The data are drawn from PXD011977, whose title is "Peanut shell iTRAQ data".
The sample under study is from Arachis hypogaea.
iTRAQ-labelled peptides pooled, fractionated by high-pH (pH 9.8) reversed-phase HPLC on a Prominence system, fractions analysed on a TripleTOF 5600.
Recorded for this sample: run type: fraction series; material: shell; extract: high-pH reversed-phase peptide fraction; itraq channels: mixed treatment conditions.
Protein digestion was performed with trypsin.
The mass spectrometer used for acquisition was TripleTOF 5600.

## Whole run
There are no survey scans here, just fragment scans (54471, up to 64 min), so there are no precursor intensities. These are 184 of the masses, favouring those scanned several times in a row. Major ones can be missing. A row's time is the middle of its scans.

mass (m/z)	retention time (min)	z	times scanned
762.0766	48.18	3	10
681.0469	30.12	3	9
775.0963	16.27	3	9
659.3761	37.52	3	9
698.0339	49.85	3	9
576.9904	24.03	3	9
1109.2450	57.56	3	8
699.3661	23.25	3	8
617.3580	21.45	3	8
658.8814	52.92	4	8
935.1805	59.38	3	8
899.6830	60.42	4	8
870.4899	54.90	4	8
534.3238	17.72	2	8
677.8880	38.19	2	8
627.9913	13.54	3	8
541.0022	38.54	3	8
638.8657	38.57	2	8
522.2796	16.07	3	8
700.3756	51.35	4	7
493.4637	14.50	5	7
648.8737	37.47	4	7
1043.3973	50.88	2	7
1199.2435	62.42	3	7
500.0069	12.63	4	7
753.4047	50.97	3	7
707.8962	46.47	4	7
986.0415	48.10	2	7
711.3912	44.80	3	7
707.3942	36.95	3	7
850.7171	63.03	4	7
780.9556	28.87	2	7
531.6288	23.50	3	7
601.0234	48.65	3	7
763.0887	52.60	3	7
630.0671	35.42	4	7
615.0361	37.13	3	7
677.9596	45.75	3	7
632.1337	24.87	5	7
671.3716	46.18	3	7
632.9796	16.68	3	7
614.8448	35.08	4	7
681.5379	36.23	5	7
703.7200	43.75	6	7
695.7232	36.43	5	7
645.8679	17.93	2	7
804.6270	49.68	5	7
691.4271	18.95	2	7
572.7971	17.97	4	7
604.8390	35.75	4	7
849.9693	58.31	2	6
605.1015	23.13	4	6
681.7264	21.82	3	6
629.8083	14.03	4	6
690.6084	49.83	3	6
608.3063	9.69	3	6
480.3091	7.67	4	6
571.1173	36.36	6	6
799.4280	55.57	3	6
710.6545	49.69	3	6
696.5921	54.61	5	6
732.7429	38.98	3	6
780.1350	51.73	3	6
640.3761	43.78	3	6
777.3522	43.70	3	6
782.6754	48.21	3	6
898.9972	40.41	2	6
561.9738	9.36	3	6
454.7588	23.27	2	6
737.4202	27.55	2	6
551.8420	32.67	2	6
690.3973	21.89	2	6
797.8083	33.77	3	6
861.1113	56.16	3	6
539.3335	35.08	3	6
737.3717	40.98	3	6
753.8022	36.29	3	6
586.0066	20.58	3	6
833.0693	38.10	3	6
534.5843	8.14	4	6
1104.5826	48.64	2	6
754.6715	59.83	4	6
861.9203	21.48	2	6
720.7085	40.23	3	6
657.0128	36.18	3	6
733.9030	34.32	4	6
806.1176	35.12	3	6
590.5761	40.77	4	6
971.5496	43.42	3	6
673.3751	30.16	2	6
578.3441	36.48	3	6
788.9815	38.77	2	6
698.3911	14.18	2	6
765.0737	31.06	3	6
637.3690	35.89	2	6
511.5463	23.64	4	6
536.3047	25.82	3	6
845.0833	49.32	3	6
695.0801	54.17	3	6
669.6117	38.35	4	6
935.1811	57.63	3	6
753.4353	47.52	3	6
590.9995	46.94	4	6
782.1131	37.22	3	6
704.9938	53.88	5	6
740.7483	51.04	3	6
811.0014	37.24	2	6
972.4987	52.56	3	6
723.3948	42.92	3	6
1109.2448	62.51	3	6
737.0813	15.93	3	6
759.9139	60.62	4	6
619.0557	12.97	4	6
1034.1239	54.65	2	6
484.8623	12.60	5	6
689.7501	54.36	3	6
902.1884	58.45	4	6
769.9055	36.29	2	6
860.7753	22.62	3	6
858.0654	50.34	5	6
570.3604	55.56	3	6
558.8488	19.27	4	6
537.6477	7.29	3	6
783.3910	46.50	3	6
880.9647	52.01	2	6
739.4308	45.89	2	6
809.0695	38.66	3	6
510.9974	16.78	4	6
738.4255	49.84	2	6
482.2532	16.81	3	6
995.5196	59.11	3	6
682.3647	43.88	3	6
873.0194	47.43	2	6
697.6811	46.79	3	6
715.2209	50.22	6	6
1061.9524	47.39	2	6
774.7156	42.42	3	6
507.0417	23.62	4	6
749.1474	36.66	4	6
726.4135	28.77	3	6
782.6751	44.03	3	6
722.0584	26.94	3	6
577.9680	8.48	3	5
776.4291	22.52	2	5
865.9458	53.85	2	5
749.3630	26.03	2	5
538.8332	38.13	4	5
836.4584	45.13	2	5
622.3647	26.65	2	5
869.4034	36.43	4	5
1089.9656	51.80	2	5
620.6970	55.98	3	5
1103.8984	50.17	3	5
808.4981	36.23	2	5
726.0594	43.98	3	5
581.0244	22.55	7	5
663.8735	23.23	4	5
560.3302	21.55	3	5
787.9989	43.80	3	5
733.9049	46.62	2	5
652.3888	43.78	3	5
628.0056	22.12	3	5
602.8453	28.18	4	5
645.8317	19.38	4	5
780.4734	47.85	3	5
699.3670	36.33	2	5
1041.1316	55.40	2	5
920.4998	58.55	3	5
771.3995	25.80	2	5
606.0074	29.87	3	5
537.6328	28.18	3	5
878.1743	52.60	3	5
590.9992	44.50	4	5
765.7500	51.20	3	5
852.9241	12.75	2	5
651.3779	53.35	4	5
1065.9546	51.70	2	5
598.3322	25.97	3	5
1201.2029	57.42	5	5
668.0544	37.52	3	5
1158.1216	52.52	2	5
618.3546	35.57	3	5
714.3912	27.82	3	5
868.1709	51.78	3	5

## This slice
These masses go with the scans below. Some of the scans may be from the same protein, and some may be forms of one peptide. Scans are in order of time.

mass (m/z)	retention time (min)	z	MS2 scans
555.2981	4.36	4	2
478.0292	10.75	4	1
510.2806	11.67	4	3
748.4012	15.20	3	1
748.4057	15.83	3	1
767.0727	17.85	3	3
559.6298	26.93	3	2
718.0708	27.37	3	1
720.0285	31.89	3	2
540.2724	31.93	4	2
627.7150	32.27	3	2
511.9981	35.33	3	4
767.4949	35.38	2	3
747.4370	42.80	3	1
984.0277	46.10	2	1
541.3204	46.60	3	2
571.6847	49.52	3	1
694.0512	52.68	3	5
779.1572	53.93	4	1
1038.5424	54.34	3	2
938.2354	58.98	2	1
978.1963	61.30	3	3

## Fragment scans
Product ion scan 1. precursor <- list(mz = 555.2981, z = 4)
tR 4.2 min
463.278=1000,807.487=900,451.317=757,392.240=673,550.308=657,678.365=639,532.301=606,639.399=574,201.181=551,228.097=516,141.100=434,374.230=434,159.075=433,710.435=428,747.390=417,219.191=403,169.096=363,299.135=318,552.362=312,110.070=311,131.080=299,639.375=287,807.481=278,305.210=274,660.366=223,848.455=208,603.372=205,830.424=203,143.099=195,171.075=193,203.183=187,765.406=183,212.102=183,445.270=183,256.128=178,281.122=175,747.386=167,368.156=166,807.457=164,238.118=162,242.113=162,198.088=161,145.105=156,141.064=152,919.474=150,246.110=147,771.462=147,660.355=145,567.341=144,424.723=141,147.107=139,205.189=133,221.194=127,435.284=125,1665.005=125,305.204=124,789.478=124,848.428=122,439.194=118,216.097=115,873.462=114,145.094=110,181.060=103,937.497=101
Assignments:
- 463.278: b2
- 807.487: y5
- 451.317: y1
- 392.240: b1
- 550.308: b3
- 678.365: b4
- 532.301: b3-H2O
- 639.399: y3
- 228.097: int. SAS-H2O
- 141.100: int. AP-CO
- 159.075: int. AS
- 710.435: y4
- 747.390: b5-H2O
- 169.096: int. AP
- 552.362: y2
- 131.080: int. AS-CO
- 305.210: whole tag
- 660.366: b4-H2O
- 848.455: b6-H2O
- 765.406: b5
- 445.270: b2-H2O
- 256.128: int. SAP
- 238.118: int. SAP-H2O
- 198.088: int. SQ-H2O
- 141.064: int. AS-H2O
- 919.474: b7-H2O
- 246.110: int. SAS
- 435.284: a2
- 789.478: y5-H2O
- 216.097: int. SQ
- 937.497: b7
Interpretation: [iTRAQ8plex]-SASQSTASASASAPASTK[iTRAQ8plex], 0.99
Protein: Phospho-2-dehydro-3-deoxyheptonate aldolase (Ahy_A10g050833, A0A445BAL3)

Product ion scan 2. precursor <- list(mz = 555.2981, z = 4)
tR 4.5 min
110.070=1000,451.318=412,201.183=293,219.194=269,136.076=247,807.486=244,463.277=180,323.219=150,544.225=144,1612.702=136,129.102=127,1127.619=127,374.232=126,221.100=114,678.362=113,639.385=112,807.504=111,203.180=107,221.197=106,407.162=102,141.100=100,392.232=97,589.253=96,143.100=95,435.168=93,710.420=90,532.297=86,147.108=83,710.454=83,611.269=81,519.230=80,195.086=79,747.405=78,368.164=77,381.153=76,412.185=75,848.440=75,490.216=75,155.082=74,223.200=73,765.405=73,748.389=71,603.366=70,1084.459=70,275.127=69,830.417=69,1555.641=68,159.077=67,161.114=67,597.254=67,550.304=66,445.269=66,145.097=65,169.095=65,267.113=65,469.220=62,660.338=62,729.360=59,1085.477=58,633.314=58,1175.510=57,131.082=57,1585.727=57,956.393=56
Same precursor as scan 1 and at about the same time. The peaks in common include that scan's b2, b3, b4, b5, y1, y3, y4 and y5.
Assignments:
- 451.318: y1
- 807.486: y5
- 463.277: b2
- 678.362: b4
- 639.385: y3
- 710.420: y4
- 532.297: b3-H2O
- 747.405: b5-H2O
- 848.440: b6-H2O
- 765.405: b5
- 748.389: b5-NH3
- 550.304: b3
- 445.269: b2-H2O
Interpretation: [iTRAQ8plex]-SASQSTASASASAPASTK[iTRAQ8plex], 0.90
Protein: Phospho-2-dehydro-3-deoxyheptonate aldolase (Ahy_A10g050833, A0A445BAL3)

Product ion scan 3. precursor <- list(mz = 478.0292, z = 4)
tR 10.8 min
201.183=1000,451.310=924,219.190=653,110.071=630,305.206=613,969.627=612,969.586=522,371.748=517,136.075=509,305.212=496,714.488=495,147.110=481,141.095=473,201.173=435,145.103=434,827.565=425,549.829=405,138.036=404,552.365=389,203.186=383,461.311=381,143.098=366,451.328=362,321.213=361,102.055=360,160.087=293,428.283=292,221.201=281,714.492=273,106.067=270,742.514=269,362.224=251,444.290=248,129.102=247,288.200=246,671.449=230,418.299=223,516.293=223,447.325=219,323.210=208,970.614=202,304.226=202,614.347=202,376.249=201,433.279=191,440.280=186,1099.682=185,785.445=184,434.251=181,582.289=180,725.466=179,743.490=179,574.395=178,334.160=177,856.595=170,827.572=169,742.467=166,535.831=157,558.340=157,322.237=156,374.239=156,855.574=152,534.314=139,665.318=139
Assignments:
- 451.310: y1
- 969.627: b6
- 371.748: b4++
- 305.212: whole tag
- 549.829: b7++
- 552.365: y2
- 461.311: b1
- 102.055: E immonium
- 428.283: b5++
- 671.449: b3
- 614.347: b8++
- 725.466: b4-NH3
- 574.395: b2
- 827.572: a5
- 855.574: b5
Interpretation: [iTRAQ8plex]-RIPAINEEETK[iTRAQ8plex] with an M+1 precursor, 0.99
Protein: Isomerase (Ahy_A02g005207, A0A445E614)

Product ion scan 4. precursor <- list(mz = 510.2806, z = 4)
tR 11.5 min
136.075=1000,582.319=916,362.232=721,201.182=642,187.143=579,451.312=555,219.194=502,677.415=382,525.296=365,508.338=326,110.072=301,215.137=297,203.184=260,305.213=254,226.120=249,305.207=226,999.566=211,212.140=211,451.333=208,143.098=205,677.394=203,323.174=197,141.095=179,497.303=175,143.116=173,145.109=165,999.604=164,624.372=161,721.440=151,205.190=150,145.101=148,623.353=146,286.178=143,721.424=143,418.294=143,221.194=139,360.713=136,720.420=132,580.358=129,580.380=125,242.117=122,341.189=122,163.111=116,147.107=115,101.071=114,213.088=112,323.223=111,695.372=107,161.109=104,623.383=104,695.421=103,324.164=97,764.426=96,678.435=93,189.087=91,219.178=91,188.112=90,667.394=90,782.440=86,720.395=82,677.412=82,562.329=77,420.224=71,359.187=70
Assignments:
- 136.075: Y immonium
- 582.319: b3
- 362.232: b1
- 451.312: y1
- 525.296: b2
- 305.213: whole tag
- 999.566: y6
- 677.394: b4-H2O
- 497.303: a2
- 580.358: y2
- 101.071: Q immonium
- 764.426: b5-H2O
- 782.440: b5
- 720.395: y10-NH3++
- 677.412: y3
- 420.224: int. PPQP
Interpretation: [iTRAQ8plex]-GYGLSEQPPQPEK[iTRAQ8plex], 0.99
Protein: AB hydrolase-1 domain-containing protein (Ahy_B03g066876, A0A445A5E1)

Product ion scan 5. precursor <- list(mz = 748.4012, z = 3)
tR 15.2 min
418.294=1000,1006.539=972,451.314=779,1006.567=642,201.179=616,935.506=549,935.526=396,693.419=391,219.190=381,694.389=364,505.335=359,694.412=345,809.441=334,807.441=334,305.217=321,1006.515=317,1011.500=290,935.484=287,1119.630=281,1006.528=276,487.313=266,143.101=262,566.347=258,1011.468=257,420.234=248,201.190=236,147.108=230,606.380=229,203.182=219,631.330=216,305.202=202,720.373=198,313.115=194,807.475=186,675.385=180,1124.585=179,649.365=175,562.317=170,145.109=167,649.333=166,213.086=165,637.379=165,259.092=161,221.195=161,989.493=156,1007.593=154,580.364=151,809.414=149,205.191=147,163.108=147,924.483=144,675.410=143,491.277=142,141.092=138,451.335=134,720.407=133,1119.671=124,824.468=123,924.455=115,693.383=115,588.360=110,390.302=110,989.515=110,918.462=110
Assignments:
- 418.294: b1
- 1006.539: b7
- 451.314: y1
- 935.506: b6
- 693.419: b4
- 505.335: b2
- 694.412: y4
- 809.441: y5
- 807.441: b5
- 1011.500: y7
- 1119.630: b8
- 487.313: b2-H2O
- 566.347: y2
- 606.380: b3
- 1124.585: y8
- 637.379: y3
- 675.410: b4-H2O
- 924.455: y6
- 588.360: b3-H2O
- 390.302: a1
- 989.515: b7-NH3
Interpretation: [iTRAQ8plex]-LSTSNQAILSDN[Deamidated]GADK[iTRAQ8plex], 0.99
Protein: PPIase cyclophilin-type domain-containing protein (Ahy_B03g066400, A0A445A451)

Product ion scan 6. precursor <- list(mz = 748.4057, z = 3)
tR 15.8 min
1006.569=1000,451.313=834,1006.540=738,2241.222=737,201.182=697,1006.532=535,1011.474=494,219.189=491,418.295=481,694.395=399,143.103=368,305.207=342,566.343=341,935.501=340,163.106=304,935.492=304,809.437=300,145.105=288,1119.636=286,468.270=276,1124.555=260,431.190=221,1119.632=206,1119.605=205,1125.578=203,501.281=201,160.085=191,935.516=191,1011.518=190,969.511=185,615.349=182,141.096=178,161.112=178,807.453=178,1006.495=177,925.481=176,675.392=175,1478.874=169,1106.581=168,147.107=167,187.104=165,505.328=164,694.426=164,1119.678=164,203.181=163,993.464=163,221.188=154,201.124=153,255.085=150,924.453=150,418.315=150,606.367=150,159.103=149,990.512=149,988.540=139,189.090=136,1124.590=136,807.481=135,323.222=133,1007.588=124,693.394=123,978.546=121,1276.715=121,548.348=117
Same precursor as scan 5. Recurring here: that scan's b7, b8, y1, y2, y4, y5, y6 and y8.
Assignments:
- 451.313: y1
- 1006.540: b7
- 1011.474: y7
- 418.295: b1
- 694.395: y4
- 566.343: y2
- 809.437: y5
- 431.190: int. TSNQ
- 1119.632: b8
- 935.516: b6
- 807.453: b5
- 675.392: b4-H2O
- 1106.581: y8-H2O
- 505.328: b2
- 993.464: y7-H2O
- 924.453: y6
- 606.367: b3
- 988.540: b7-H2O
- 1124.590: y8
- 978.546: a7
Interpretation: [iTRAQ8plex]-LSTSNQAILSDN[Deamidated]GADK[iTRAQ8plex], 0.99
Protein: PPIase cyclophilin-type domain-containing protein (Ahy_B03g066400, A0A445A451)

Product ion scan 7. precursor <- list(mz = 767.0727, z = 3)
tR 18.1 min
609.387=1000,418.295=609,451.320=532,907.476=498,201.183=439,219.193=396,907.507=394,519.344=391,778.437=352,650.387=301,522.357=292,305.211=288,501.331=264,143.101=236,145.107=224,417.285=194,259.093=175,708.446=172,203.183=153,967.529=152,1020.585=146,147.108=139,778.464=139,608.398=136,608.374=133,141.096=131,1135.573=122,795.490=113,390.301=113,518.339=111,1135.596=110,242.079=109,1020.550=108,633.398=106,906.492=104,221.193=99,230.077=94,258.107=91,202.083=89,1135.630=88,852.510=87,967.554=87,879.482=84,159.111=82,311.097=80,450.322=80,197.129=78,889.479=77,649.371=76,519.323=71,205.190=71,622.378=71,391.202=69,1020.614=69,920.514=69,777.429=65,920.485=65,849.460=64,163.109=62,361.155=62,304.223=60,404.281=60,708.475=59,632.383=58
Assignments:
- 451.320: y1
- 967.529: y5
- 633.398: b3
- 920.485: b6
- 849.460: b5
Interpretation: [iTRAQ8plex]-TVQSEAIDPSSQDWK[iTRAQ8plex], 0.90
Protein: RNA helicase (Ahy_B02g057246, A0A445ABD6)
Looks chimeric with: [iTRAQ8plex]-LTMQEIDNSNGSVSAK[iTRAQ8plex], charge 3, m/z 768.07; its peaks: b2 519.344, y2 522.357, y3 609.387, b3 650.387, y5 795.490, y6 852.510, b7 1135.596

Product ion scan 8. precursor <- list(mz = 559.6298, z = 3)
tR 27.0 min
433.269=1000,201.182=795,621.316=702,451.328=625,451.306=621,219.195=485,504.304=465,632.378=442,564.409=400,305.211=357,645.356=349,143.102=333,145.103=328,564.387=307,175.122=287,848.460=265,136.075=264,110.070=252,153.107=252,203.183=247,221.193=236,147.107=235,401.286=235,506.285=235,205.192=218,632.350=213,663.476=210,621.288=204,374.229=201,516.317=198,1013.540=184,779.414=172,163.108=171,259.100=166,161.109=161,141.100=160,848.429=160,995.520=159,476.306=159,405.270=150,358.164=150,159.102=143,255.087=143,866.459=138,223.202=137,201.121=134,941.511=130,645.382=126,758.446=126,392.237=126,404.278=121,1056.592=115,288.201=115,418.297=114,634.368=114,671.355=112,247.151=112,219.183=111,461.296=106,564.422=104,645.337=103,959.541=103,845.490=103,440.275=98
Assignments:
- 621.316: b3
- 305.211: whole tag
- 645.356: y5
- 401.286: y3
- 506.285: b2
- 516.317: y4
- 941.511: y8-H2O
- 758.446: y6
- 392.237: b1
- 288.201: y2
Interpretation: [iTRAQ8plex]-SNDPNSLEDILR, 0.90
Protein: H(+)-transporting two-sector ATPase (atp8, A0A445C6E6)

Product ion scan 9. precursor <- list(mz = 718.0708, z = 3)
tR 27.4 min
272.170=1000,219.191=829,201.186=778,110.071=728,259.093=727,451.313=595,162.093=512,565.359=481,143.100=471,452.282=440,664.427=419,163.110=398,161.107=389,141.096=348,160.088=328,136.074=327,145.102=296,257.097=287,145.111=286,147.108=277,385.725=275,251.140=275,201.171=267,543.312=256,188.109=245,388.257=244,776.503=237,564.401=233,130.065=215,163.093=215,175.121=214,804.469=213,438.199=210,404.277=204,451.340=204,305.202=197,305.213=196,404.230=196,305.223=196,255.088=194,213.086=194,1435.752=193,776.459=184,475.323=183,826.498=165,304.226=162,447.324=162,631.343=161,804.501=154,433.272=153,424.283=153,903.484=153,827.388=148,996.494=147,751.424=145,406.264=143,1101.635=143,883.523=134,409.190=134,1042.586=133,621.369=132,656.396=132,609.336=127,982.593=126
Assignments:
- 110.071: H immonium
- 451.313: y1
- 565.359: b2
- 452.282: b1
- 664.427: b3
- 564.401: y2
- 305.213: whole tag
- 826.498: y4
- 424.283: a1
- 1101.635: b7
Interpretation: [iTRAQ8plex]-FLVPPQDSHMMIK[iTRAQ8plex] with an M+1 precursor, 0.99
Protein: Arachin Ahy-2 (Ahy_B06g081745, A0A2R9ZPY0)

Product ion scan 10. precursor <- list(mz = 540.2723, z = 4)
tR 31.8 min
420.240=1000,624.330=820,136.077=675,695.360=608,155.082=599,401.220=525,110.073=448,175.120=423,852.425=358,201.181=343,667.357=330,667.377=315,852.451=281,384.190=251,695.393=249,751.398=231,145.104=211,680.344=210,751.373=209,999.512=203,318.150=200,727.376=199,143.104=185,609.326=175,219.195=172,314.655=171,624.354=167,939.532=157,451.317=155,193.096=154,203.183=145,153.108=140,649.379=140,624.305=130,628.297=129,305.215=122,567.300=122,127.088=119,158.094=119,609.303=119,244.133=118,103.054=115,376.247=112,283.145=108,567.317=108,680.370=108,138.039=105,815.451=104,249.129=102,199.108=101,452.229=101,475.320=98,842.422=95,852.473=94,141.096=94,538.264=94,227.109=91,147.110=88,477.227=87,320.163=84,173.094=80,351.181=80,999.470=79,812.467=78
Assignments:
- 420.240: b1
- 624.330: b3
- 136.077: Y immonium
- 695.360: b4
- 155.082: int. PG
- 401.220: y3
- 110.073: H immonium
- 175.120: y1
- 852.425: y8
- 384.190: y3-NH3
- 680.344: y6
- 751.373: y7
- 999.512: y9
- 567.300: b2
- 158.094: y1-NH3
- 609.303: y5
- 842.422: b5
- 538.264: y4
Interpretation: [iTRAQ8plex]-DFGAFPGYFTAAAHPER, 0.99
Protein: AB hydrolase-1 domain-containing protein (Ahy_B03g066876, A0A445A5E1)

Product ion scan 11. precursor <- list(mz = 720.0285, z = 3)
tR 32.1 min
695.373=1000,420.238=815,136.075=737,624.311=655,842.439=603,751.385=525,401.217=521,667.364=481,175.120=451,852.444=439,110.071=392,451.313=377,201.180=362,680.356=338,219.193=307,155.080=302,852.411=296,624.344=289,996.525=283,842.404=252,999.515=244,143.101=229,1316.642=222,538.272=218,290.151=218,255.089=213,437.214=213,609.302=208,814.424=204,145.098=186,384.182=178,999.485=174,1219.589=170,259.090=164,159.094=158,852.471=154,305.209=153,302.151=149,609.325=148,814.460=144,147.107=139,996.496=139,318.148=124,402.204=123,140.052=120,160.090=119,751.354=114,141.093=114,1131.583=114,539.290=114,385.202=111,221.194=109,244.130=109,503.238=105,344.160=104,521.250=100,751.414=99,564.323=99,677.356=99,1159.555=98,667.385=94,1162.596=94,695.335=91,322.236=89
The same neutral mass as scan 10, at another charge and at about the same time. Recurring here: scan 10's y1, y3, y4, y5, y6, y7, y8 and y9.
Assignments:
- 695.373: b4
- 420.238: b1
- 136.075: Y immonium
- 842.439: b5
- 751.385: y7
- 401.217: y3
- 175.120: y1
- 852.444: y8
- 110.071: H immonium
- 680.356: y6
- 155.080: int. PG
- 999.515: y9
- 1316.642: y12
- 538.272: y4
- 609.302: y5
- 384.182: y3-NH3
- 1219.589: y11
- 302.151: int. FPG
- 996.496: b7
- 318.148: int. PGY
- 1131.583: a8
- 244.130: int. TAA
- 521.250: y4-NH3
- 677.356: b4-H2O
- 1159.555: b8
Interpretation: [iTRAQ8plex]-DFGAFPGYFTAAAHPER, 0.99
Protein: AB hydrolase-1 domain-containing protein (Ahy_B03g066876, A0A445A5E1)

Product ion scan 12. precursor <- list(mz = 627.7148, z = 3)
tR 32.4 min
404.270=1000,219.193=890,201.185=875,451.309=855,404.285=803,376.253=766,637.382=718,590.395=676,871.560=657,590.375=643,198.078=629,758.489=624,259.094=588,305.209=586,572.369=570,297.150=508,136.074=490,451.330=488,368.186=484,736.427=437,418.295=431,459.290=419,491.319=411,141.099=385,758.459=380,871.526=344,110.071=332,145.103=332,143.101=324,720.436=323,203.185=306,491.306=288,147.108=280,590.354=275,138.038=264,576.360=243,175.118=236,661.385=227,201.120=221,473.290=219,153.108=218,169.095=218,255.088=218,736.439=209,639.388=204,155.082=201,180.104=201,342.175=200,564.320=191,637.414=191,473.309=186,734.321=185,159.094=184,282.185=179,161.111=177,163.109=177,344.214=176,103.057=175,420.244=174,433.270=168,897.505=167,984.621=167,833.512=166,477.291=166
Assignments:
- 404.285: b1
- 637.382: y3
- 871.560: b6
- 590.375: b3
- 572.369: b3-H2O
- 491.319: b2
- 758.459: b5
- 473.309: b2-H2O
- 897.505: y5
- 984.621: b7
Interpretation: [iTRAQ8plex]-VSVPALLIM[Oxidation]GEK[iTRAQ8plex], 0.99
Protein: AB hydrolase-1 domain-containing protein (Ahy_B03g066876, A0A445A5E1)

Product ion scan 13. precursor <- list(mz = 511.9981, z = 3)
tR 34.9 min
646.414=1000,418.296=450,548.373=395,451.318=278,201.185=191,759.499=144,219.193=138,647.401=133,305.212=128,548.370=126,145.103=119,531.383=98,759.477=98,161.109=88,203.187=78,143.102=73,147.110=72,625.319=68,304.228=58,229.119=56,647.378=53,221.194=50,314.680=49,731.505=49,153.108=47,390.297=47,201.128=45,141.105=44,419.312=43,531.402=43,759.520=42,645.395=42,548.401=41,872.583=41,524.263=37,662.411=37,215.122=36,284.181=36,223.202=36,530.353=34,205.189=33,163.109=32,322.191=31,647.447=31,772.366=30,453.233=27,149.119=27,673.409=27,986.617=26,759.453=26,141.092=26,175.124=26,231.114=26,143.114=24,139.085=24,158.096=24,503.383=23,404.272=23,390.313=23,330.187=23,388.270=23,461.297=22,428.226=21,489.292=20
Assignments:
- 646.414: b3
- 418.296: b1
- 451.318: y1
- 759.499: b4
- 305.212: whole tag
- 548.370: y2
- 531.383: b2
- 229.119: int. ID
- 390.297: a1
- 645.395: y3-NH3
- 872.583: b5
- 662.411: y3
- 986.617: b6
- 503.383: a2
Interpretation: [iTRAQ8plex]-LIDILNPK[iTRAQ8plex], 0.99
Protein: Phospho-2-dehydro-3-deoxyheptonate aldolase (Ahy_A10g050833, A0A445BAL3)

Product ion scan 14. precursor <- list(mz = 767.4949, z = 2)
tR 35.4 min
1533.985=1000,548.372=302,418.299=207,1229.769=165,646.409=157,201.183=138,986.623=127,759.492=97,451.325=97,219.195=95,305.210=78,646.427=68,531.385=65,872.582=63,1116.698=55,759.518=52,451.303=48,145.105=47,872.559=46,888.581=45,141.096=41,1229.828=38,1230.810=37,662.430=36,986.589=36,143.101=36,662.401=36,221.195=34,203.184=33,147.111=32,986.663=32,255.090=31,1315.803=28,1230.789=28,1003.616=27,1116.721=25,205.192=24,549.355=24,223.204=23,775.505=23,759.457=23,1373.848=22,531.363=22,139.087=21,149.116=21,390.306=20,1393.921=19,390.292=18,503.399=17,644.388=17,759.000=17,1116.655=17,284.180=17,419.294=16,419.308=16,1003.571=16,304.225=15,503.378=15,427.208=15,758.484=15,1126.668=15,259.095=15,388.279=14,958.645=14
The same neutral mass as scan 13, at another charge and at about the same time. The peaks in common include scan 13's b1, b2, b3, b4, b5, b6, y1 and y2.
Assignments:
- 1533.985: prec
- 548.372: y2
- 418.299: b1
- 646.409: b3
- 986.623: b6
- 759.492: b4
- 451.325: y1
- 531.385: b2
- 872.582: b5
- 1116.698: y7
- 888.581: y5
- 986.589: y6-NH3
- 1003.616: y6
- 775.505: y4
- 390.306: a1
- 503.378: a2
- 758.484: prec-H2O++
Interpretation: [iTRAQ8plex]-LIDILNPK[iTRAQ8plex], 0.99
Protein: Phospho-2-dehydro-3-deoxyheptonate aldolase (Ahy_A10g050833, A0A445BAL3)

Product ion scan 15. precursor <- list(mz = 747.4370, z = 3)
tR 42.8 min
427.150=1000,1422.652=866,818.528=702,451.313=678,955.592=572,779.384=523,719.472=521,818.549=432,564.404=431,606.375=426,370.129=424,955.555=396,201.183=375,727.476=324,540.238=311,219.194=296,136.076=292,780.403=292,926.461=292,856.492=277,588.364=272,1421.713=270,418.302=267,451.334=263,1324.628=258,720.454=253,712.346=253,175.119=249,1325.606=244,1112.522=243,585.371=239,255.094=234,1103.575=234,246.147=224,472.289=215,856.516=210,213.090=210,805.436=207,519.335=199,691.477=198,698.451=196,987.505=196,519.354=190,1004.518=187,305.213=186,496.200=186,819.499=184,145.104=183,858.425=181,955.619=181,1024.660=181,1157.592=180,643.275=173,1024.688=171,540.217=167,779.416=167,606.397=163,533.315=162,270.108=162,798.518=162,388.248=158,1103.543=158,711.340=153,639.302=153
Assignments:
- 418.302: b1
- 175.119: y1
- 585.371: y5
- 1103.575: b7
- 472.289: y4
- 698.451: y6
- 305.213: whole tag
- 1024.660: y9
- 533.315: b2
Interpretation: [iTRAQ8plex]-IDQDNNVIQVVILVPTR, 0.90
Protein: RNA helicase (Ahy_B02g057246, A0A445ABD6)

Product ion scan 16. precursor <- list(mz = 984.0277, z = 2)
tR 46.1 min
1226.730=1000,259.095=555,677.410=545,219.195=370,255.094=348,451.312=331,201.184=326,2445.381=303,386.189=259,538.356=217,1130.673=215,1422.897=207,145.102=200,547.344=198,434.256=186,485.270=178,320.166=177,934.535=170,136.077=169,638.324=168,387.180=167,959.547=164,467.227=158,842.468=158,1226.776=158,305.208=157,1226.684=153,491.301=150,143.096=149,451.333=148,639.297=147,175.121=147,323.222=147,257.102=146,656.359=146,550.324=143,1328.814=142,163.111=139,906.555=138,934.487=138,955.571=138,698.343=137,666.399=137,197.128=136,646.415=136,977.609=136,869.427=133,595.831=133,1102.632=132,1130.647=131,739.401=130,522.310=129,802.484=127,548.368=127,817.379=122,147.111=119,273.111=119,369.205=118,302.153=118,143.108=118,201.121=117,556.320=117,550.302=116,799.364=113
Assignments: nothing assigned
Interpretation: unidentified

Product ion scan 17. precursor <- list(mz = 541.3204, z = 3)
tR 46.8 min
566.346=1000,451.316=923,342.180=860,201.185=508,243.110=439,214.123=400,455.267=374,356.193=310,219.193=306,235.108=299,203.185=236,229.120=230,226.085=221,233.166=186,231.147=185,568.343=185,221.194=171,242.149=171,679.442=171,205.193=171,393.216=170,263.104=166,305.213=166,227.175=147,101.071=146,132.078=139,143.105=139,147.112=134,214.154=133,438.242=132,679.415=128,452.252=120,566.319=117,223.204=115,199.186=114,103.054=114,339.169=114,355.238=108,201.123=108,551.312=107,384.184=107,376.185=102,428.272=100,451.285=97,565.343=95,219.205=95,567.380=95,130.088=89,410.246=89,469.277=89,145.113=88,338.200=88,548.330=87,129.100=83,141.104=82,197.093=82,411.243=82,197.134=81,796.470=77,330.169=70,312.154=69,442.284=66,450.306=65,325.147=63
Assignments:
- 566.346: y2
- 451.316: y1
- 342.180: b3
- 214.123: b2
- 455.267: b4
- 568.343: b5
- 679.442: y3
- 101.071: Q immonium
- 438.242: b4-NH3
- 355.238: int. QLI
- 551.312: b5-NH3
- 548.330: y2-H2O
- 197.093: b2-NH3
- 796.470: b7
- 325.147: b3-NH3
Interpretation: VNQLIIDFLDK[iTRAQ8plex], 0.99
Protein: AB hydrolase-1 domain-containing protein (Ahy_B03g066876, A0A445A5E1)

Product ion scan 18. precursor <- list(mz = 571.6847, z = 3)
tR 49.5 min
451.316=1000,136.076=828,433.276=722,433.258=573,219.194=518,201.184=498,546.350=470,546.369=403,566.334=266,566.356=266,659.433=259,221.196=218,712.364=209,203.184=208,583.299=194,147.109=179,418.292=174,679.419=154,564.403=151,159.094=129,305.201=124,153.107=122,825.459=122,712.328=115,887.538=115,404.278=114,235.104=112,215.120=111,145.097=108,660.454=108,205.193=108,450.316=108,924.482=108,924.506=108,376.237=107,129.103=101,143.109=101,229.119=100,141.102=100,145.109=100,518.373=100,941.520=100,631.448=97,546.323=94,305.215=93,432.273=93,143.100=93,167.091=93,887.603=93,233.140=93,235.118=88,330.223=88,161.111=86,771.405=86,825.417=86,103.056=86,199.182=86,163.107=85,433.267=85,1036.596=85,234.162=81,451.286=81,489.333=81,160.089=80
Against scan 17, this peptide measures about 91.09 Da heavier. Shared peaks include that scan's y1 and y2. Moved by the same mass: that scan's b3 to 433.267 (b1 here), b4 to 546.350 (b2 here), b5 to 659.433 (b3 here).
Assignments:
- 451.316: y1
- 546.350: b2
- 566.356: y2
- 659.433: b3
- 679.419: y3
- 887.538: b5
- 924.506: y5-NH3
- 941.520: y5
- 631.448: a3
- 433.267: b1
- 1036.596: y6-H2O
Interpretation: [iTRAQ8plex]-QLIIDFLDK[iTRAQ8plex], 0.99
Protein: AB hydrolase-1 domain-containing protein (Ahy_B03g066876, A0A445A5E1)

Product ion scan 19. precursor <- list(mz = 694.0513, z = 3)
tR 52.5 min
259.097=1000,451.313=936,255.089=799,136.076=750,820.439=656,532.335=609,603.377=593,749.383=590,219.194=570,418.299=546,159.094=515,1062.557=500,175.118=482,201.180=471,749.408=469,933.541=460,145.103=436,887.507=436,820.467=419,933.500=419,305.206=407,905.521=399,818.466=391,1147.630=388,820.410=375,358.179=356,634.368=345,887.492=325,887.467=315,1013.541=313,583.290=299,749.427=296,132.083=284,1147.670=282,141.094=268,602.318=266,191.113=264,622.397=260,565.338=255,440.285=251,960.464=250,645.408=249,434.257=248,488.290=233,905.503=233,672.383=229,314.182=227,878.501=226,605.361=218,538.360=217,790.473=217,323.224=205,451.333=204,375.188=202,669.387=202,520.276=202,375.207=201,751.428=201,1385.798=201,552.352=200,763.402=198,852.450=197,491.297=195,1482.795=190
Assignments:
- 820.439: y7
- 532.335: b2
- 603.377: b3
- 749.383: y6
- 418.299: b1
- 1062.557: y9
- 175.118: y1
- 933.500: y8
- 818.466: b5
- 1147.630: b8
- 358.179: y3-NH3
- 887.492: b6-H2O
- 602.318: y5
- 488.290: y4
- 905.503: b6
- 790.473: a5
- 375.207: y6++
Interpretation: [iTRAQ8plex]-LNASQSLELAFNIAER, 0.99
Protein: Phospho-2-dehydro-3-deoxyheptonate aldolase (Ahy_A10g050833, A0A445BAL3)

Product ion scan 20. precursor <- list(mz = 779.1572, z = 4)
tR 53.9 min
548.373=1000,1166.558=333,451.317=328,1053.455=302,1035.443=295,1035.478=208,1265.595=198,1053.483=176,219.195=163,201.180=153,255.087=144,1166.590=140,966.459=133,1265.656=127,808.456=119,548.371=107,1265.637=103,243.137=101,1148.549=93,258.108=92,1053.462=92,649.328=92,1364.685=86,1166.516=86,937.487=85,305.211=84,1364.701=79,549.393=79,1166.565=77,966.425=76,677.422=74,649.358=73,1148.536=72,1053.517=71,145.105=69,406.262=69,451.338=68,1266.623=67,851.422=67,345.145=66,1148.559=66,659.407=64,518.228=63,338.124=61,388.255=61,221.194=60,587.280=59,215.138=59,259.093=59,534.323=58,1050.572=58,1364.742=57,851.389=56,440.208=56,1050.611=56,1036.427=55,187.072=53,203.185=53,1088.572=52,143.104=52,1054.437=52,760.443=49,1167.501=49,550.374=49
Assignments:
- 1166.558: b8
- 451.317: y1
- 1035.443: b7-H2O
- 808.456: y4
- 548.371: y2
- 1265.637: b9
- 258.108: int. GEA
- 1053.462: b7
- 1364.685: b10
- 937.487: y5
- 305.211: whole tag
- 966.425: b6
- 677.422: y3
- 649.358: b3
- 1148.536: b8-H2O
- 406.262: b1
- 659.407: y3-H2O
- 534.323: b2
- 1050.572: y6
- 851.389: b5
- 1036.427: b7-NH3
Interpretation: [iTRAQ8plex]-TQDSDDSLVVLESGEALLEMEPK[iTRAQ8plex], 0.99
Protein: Isomerase (Ahy_A02g005207, A0A445E614)

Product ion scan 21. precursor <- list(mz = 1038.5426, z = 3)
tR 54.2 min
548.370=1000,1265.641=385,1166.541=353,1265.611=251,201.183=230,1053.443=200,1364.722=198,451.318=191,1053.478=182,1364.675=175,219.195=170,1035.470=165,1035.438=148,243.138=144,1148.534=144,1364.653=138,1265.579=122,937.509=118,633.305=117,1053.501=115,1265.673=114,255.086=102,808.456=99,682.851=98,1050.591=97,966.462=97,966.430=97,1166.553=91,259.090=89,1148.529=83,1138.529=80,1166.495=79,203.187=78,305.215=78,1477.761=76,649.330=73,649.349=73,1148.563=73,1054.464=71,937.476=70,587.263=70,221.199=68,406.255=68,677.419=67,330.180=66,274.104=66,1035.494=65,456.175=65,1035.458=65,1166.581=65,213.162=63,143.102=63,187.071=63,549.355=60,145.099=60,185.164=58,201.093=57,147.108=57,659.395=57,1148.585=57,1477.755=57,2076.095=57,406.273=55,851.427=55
Same neutral mass as scan 20, at another charge and at about the same time. The peaks in common include scan 20's b8, b9, b10, y1, y2, y3, y4 and y6.
Assignments:
- 548.370: y2
- 1265.611: b9
- 451.318: y1
- 1053.478: b7
- 1364.675: b10
- 1148.534: b8-H2O
- 937.509: y5
- 808.456: y4
- 1050.591: y6
- 966.430: b6
- 1166.553: b8
- 305.215: whole tag
- 1477.761: b11
- 649.349: b3
- 406.255: b1
- 677.419: y3
- 274.104: int. ESG
- 1035.458: b7-H2O
- 659.395: y3-H2O
Interpretation: [iTRAQ8plex]-TQDSDDSLVVLESGEALLEMEPK[iTRAQ8plex], 0.99
Protein: Isomerase (Ahy_A02g005207, A0A445E614)

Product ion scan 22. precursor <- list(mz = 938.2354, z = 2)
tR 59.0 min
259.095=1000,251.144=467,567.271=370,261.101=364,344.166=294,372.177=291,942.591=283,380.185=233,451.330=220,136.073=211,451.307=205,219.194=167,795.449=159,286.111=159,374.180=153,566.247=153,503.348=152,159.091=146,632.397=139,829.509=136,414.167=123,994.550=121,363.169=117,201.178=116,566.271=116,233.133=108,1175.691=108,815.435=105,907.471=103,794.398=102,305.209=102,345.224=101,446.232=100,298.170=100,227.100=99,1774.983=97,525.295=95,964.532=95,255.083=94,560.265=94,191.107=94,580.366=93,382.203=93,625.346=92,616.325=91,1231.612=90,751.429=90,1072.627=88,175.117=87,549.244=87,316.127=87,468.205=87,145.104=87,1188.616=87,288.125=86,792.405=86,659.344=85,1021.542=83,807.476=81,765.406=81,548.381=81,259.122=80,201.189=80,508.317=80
Assignments: nothing assigned
Interpretation: unknown

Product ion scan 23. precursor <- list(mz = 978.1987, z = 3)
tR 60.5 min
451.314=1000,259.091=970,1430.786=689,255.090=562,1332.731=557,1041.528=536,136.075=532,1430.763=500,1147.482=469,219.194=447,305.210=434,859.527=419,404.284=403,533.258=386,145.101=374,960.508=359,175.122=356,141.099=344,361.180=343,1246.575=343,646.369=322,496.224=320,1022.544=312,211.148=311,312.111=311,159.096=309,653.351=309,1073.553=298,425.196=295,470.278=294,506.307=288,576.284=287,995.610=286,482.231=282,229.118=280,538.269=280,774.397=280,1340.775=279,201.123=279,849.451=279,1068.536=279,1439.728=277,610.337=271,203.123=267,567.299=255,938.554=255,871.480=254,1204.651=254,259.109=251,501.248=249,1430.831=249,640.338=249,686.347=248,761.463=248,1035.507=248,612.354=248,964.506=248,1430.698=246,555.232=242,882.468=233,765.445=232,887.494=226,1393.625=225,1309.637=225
Assignments:
- 451.314: y1
- 1041.528: b6
- 305.210: whole tag
- 1439.728: b10
Interpretation: [iTRAQ8plex]-ETMFDLVGEILGLMDALN[Deamidated]ITK[iTRAQ8plex], 0.30; else [iTRAQ8plex]-ETMFDLVGEILGLMDALNITK[iTRAQ8plex] with an M+1 precursor, 0.10; else [iTRAQ8plex]-PTGPANLPHDVWTLIAGRTAAQSVR, 0.10
Protein: AB hydrolase-1 domain-containing protein (Ahy_B03g066876, A0A445A5E1), if the peptide is right

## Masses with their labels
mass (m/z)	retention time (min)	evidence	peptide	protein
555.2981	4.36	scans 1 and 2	[iTRAQ8plex]-SASQSTASASASAPASTK[iTRAQ8plex]	Phospho-2-dehydro-3-deoxyheptonate aldolase (A0A445BAL3)
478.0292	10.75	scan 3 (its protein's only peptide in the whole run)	[iTRAQ8plex]-RIPAINEEETK[iTRAQ8plex] with an M+1 precursor	Isomerase (A0A445E614) (rests on one peptide)
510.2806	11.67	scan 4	[iTRAQ8plex]-GYGLSEQPPQPEK[iTRAQ8plex]	AB hydrolase-1 domain-containing protein (A0A445A5E1)
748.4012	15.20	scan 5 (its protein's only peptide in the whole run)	[iTRAQ8plex]-LSTSNQAILSDN[Deamidated]GADK[iTRAQ8plex]	PPIase cyclophilin-type domain-containing protein (A0A445A451) (rests on one peptide)
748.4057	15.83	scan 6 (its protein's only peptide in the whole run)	[iTRAQ8plex]-LSTSNQAILSDN[Deamidated]GADK[iTRAQ8plex]	PPIase cyclophilin-type domain-containing protein (A0A445A451) (rests on one peptide)
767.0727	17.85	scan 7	[iTRAQ8plex]-TVQSEAIDPSSQDWK[iTRAQ8plex]	RNA helicase (A0A445ABD6)
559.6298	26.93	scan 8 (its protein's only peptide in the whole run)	[iTRAQ8plex]-SNDPNSLEDILR	atp8 (rests on one peptide)
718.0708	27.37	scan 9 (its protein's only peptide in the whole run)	[iTRAQ8plex]-FLVPPQDSHMMIK[iTRAQ8plex] with an M+1 precursor	Arachin Ahy-2 (A0A2R9ZPY0) (rests on one peptide)
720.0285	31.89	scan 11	[iTRAQ8plex]-DFGAFPGYFTAAAHPER	AB hydrolase-1 domain-containing protein (A0A445A5E1)
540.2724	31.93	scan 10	[iTRAQ8plex]-DFGAFPGYFTAAAHPER	AB hydrolase-1 domain-containing protein (A0A445A5E1)
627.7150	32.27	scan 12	[iTRAQ8plex]-VSVPALLIM[Oxidation]GEK[iTRAQ8plex]	AB hydrolase-1 domain-containing protein (A0A445A5E1)
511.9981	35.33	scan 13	[iTRAQ8plex]-LIDILNPK[iTRAQ8plex]	Phospho-2-dehydro-3-deoxyheptonate aldolase (A0A445BAL3)
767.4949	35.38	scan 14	[iTRAQ8plex]-LIDILNPK[iTRAQ8plex]	Phospho-2-dehydro-3-deoxyheptonate aldolase (A0A445BAL3)
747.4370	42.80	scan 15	[iTRAQ8plex]-IDQDNNVIQVVILVPTR	RNA helicase (A0A445ABD6)
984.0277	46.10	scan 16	unknown	-
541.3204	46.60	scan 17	VNQLIIDFLDK[iTRAQ8plex]	AB hydrolase-1 domain-containing protein (A0A445A5E1)
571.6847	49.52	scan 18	[iTRAQ8plex]-QLIIDFLDK[iTRAQ8plex]	AB hydrolase-1 domain-containing protein (A0A445A5E1)
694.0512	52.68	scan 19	[iTRAQ8plex]-LNASQSLELAFNIAER	Phospho-2-dehydro-3-deoxyheptonate aldolase (A0A445BAL3)
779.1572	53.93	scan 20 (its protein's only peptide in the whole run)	[iTRAQ8plex]-TQDSDDSLVVLESGEALLEMEPK[iTRAQ8plex]	Isomerase (A0A445E614) (rests on one peptide)
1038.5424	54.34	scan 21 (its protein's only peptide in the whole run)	[iTRAQ8plex]-TQDSDDSLVVLESGEALLEMEPK[iTRAQ8plex]	Isomerase (A0A445E614) (rests on one peptide)
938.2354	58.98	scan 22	unknown	-
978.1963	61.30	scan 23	[iTRAQ8plex]-ETMFDLVGEILGLMDALN[Deamidated]ITK[iTRAQ8plex] (only a guess)	AB hydrolase-1 domain-containing protein (A0A445A5E1), if the peptide is right

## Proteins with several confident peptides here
- Scans 1, 2, 13, 14 and 19: 3 peptides of Phospho-2-dehydro-3-deoxyheptonate aldolase (Ahy_A10g050833, A0A445BAL3). These scans cover residues 38-55, 371-378 and 496-511 of its 523 residues.
- Scans 3, 20 and 21: 2 peptides of Isomerase (Ahy_A02g005207, A0A445E614). These scans cover residues 115-125 and 169-191 of its 294 residues.
- Scans 4, 10, 11, 12, 17 and 18: 5 peptides of AB hydrolase-1 domain-containing protein (Ahy_B03g066876, A0A445A5E1). These scans cover residues 62-74, 244-255, 300-310 and 710-726 of its 921 residues. Scan 23 may belong here too.
- Scans 7 and 15: 2 peptides of RNA helicase (Ahy_B02g057246, A0A445ABD6). These scans cover residues 104-118 and 203-219 of its 517 residues.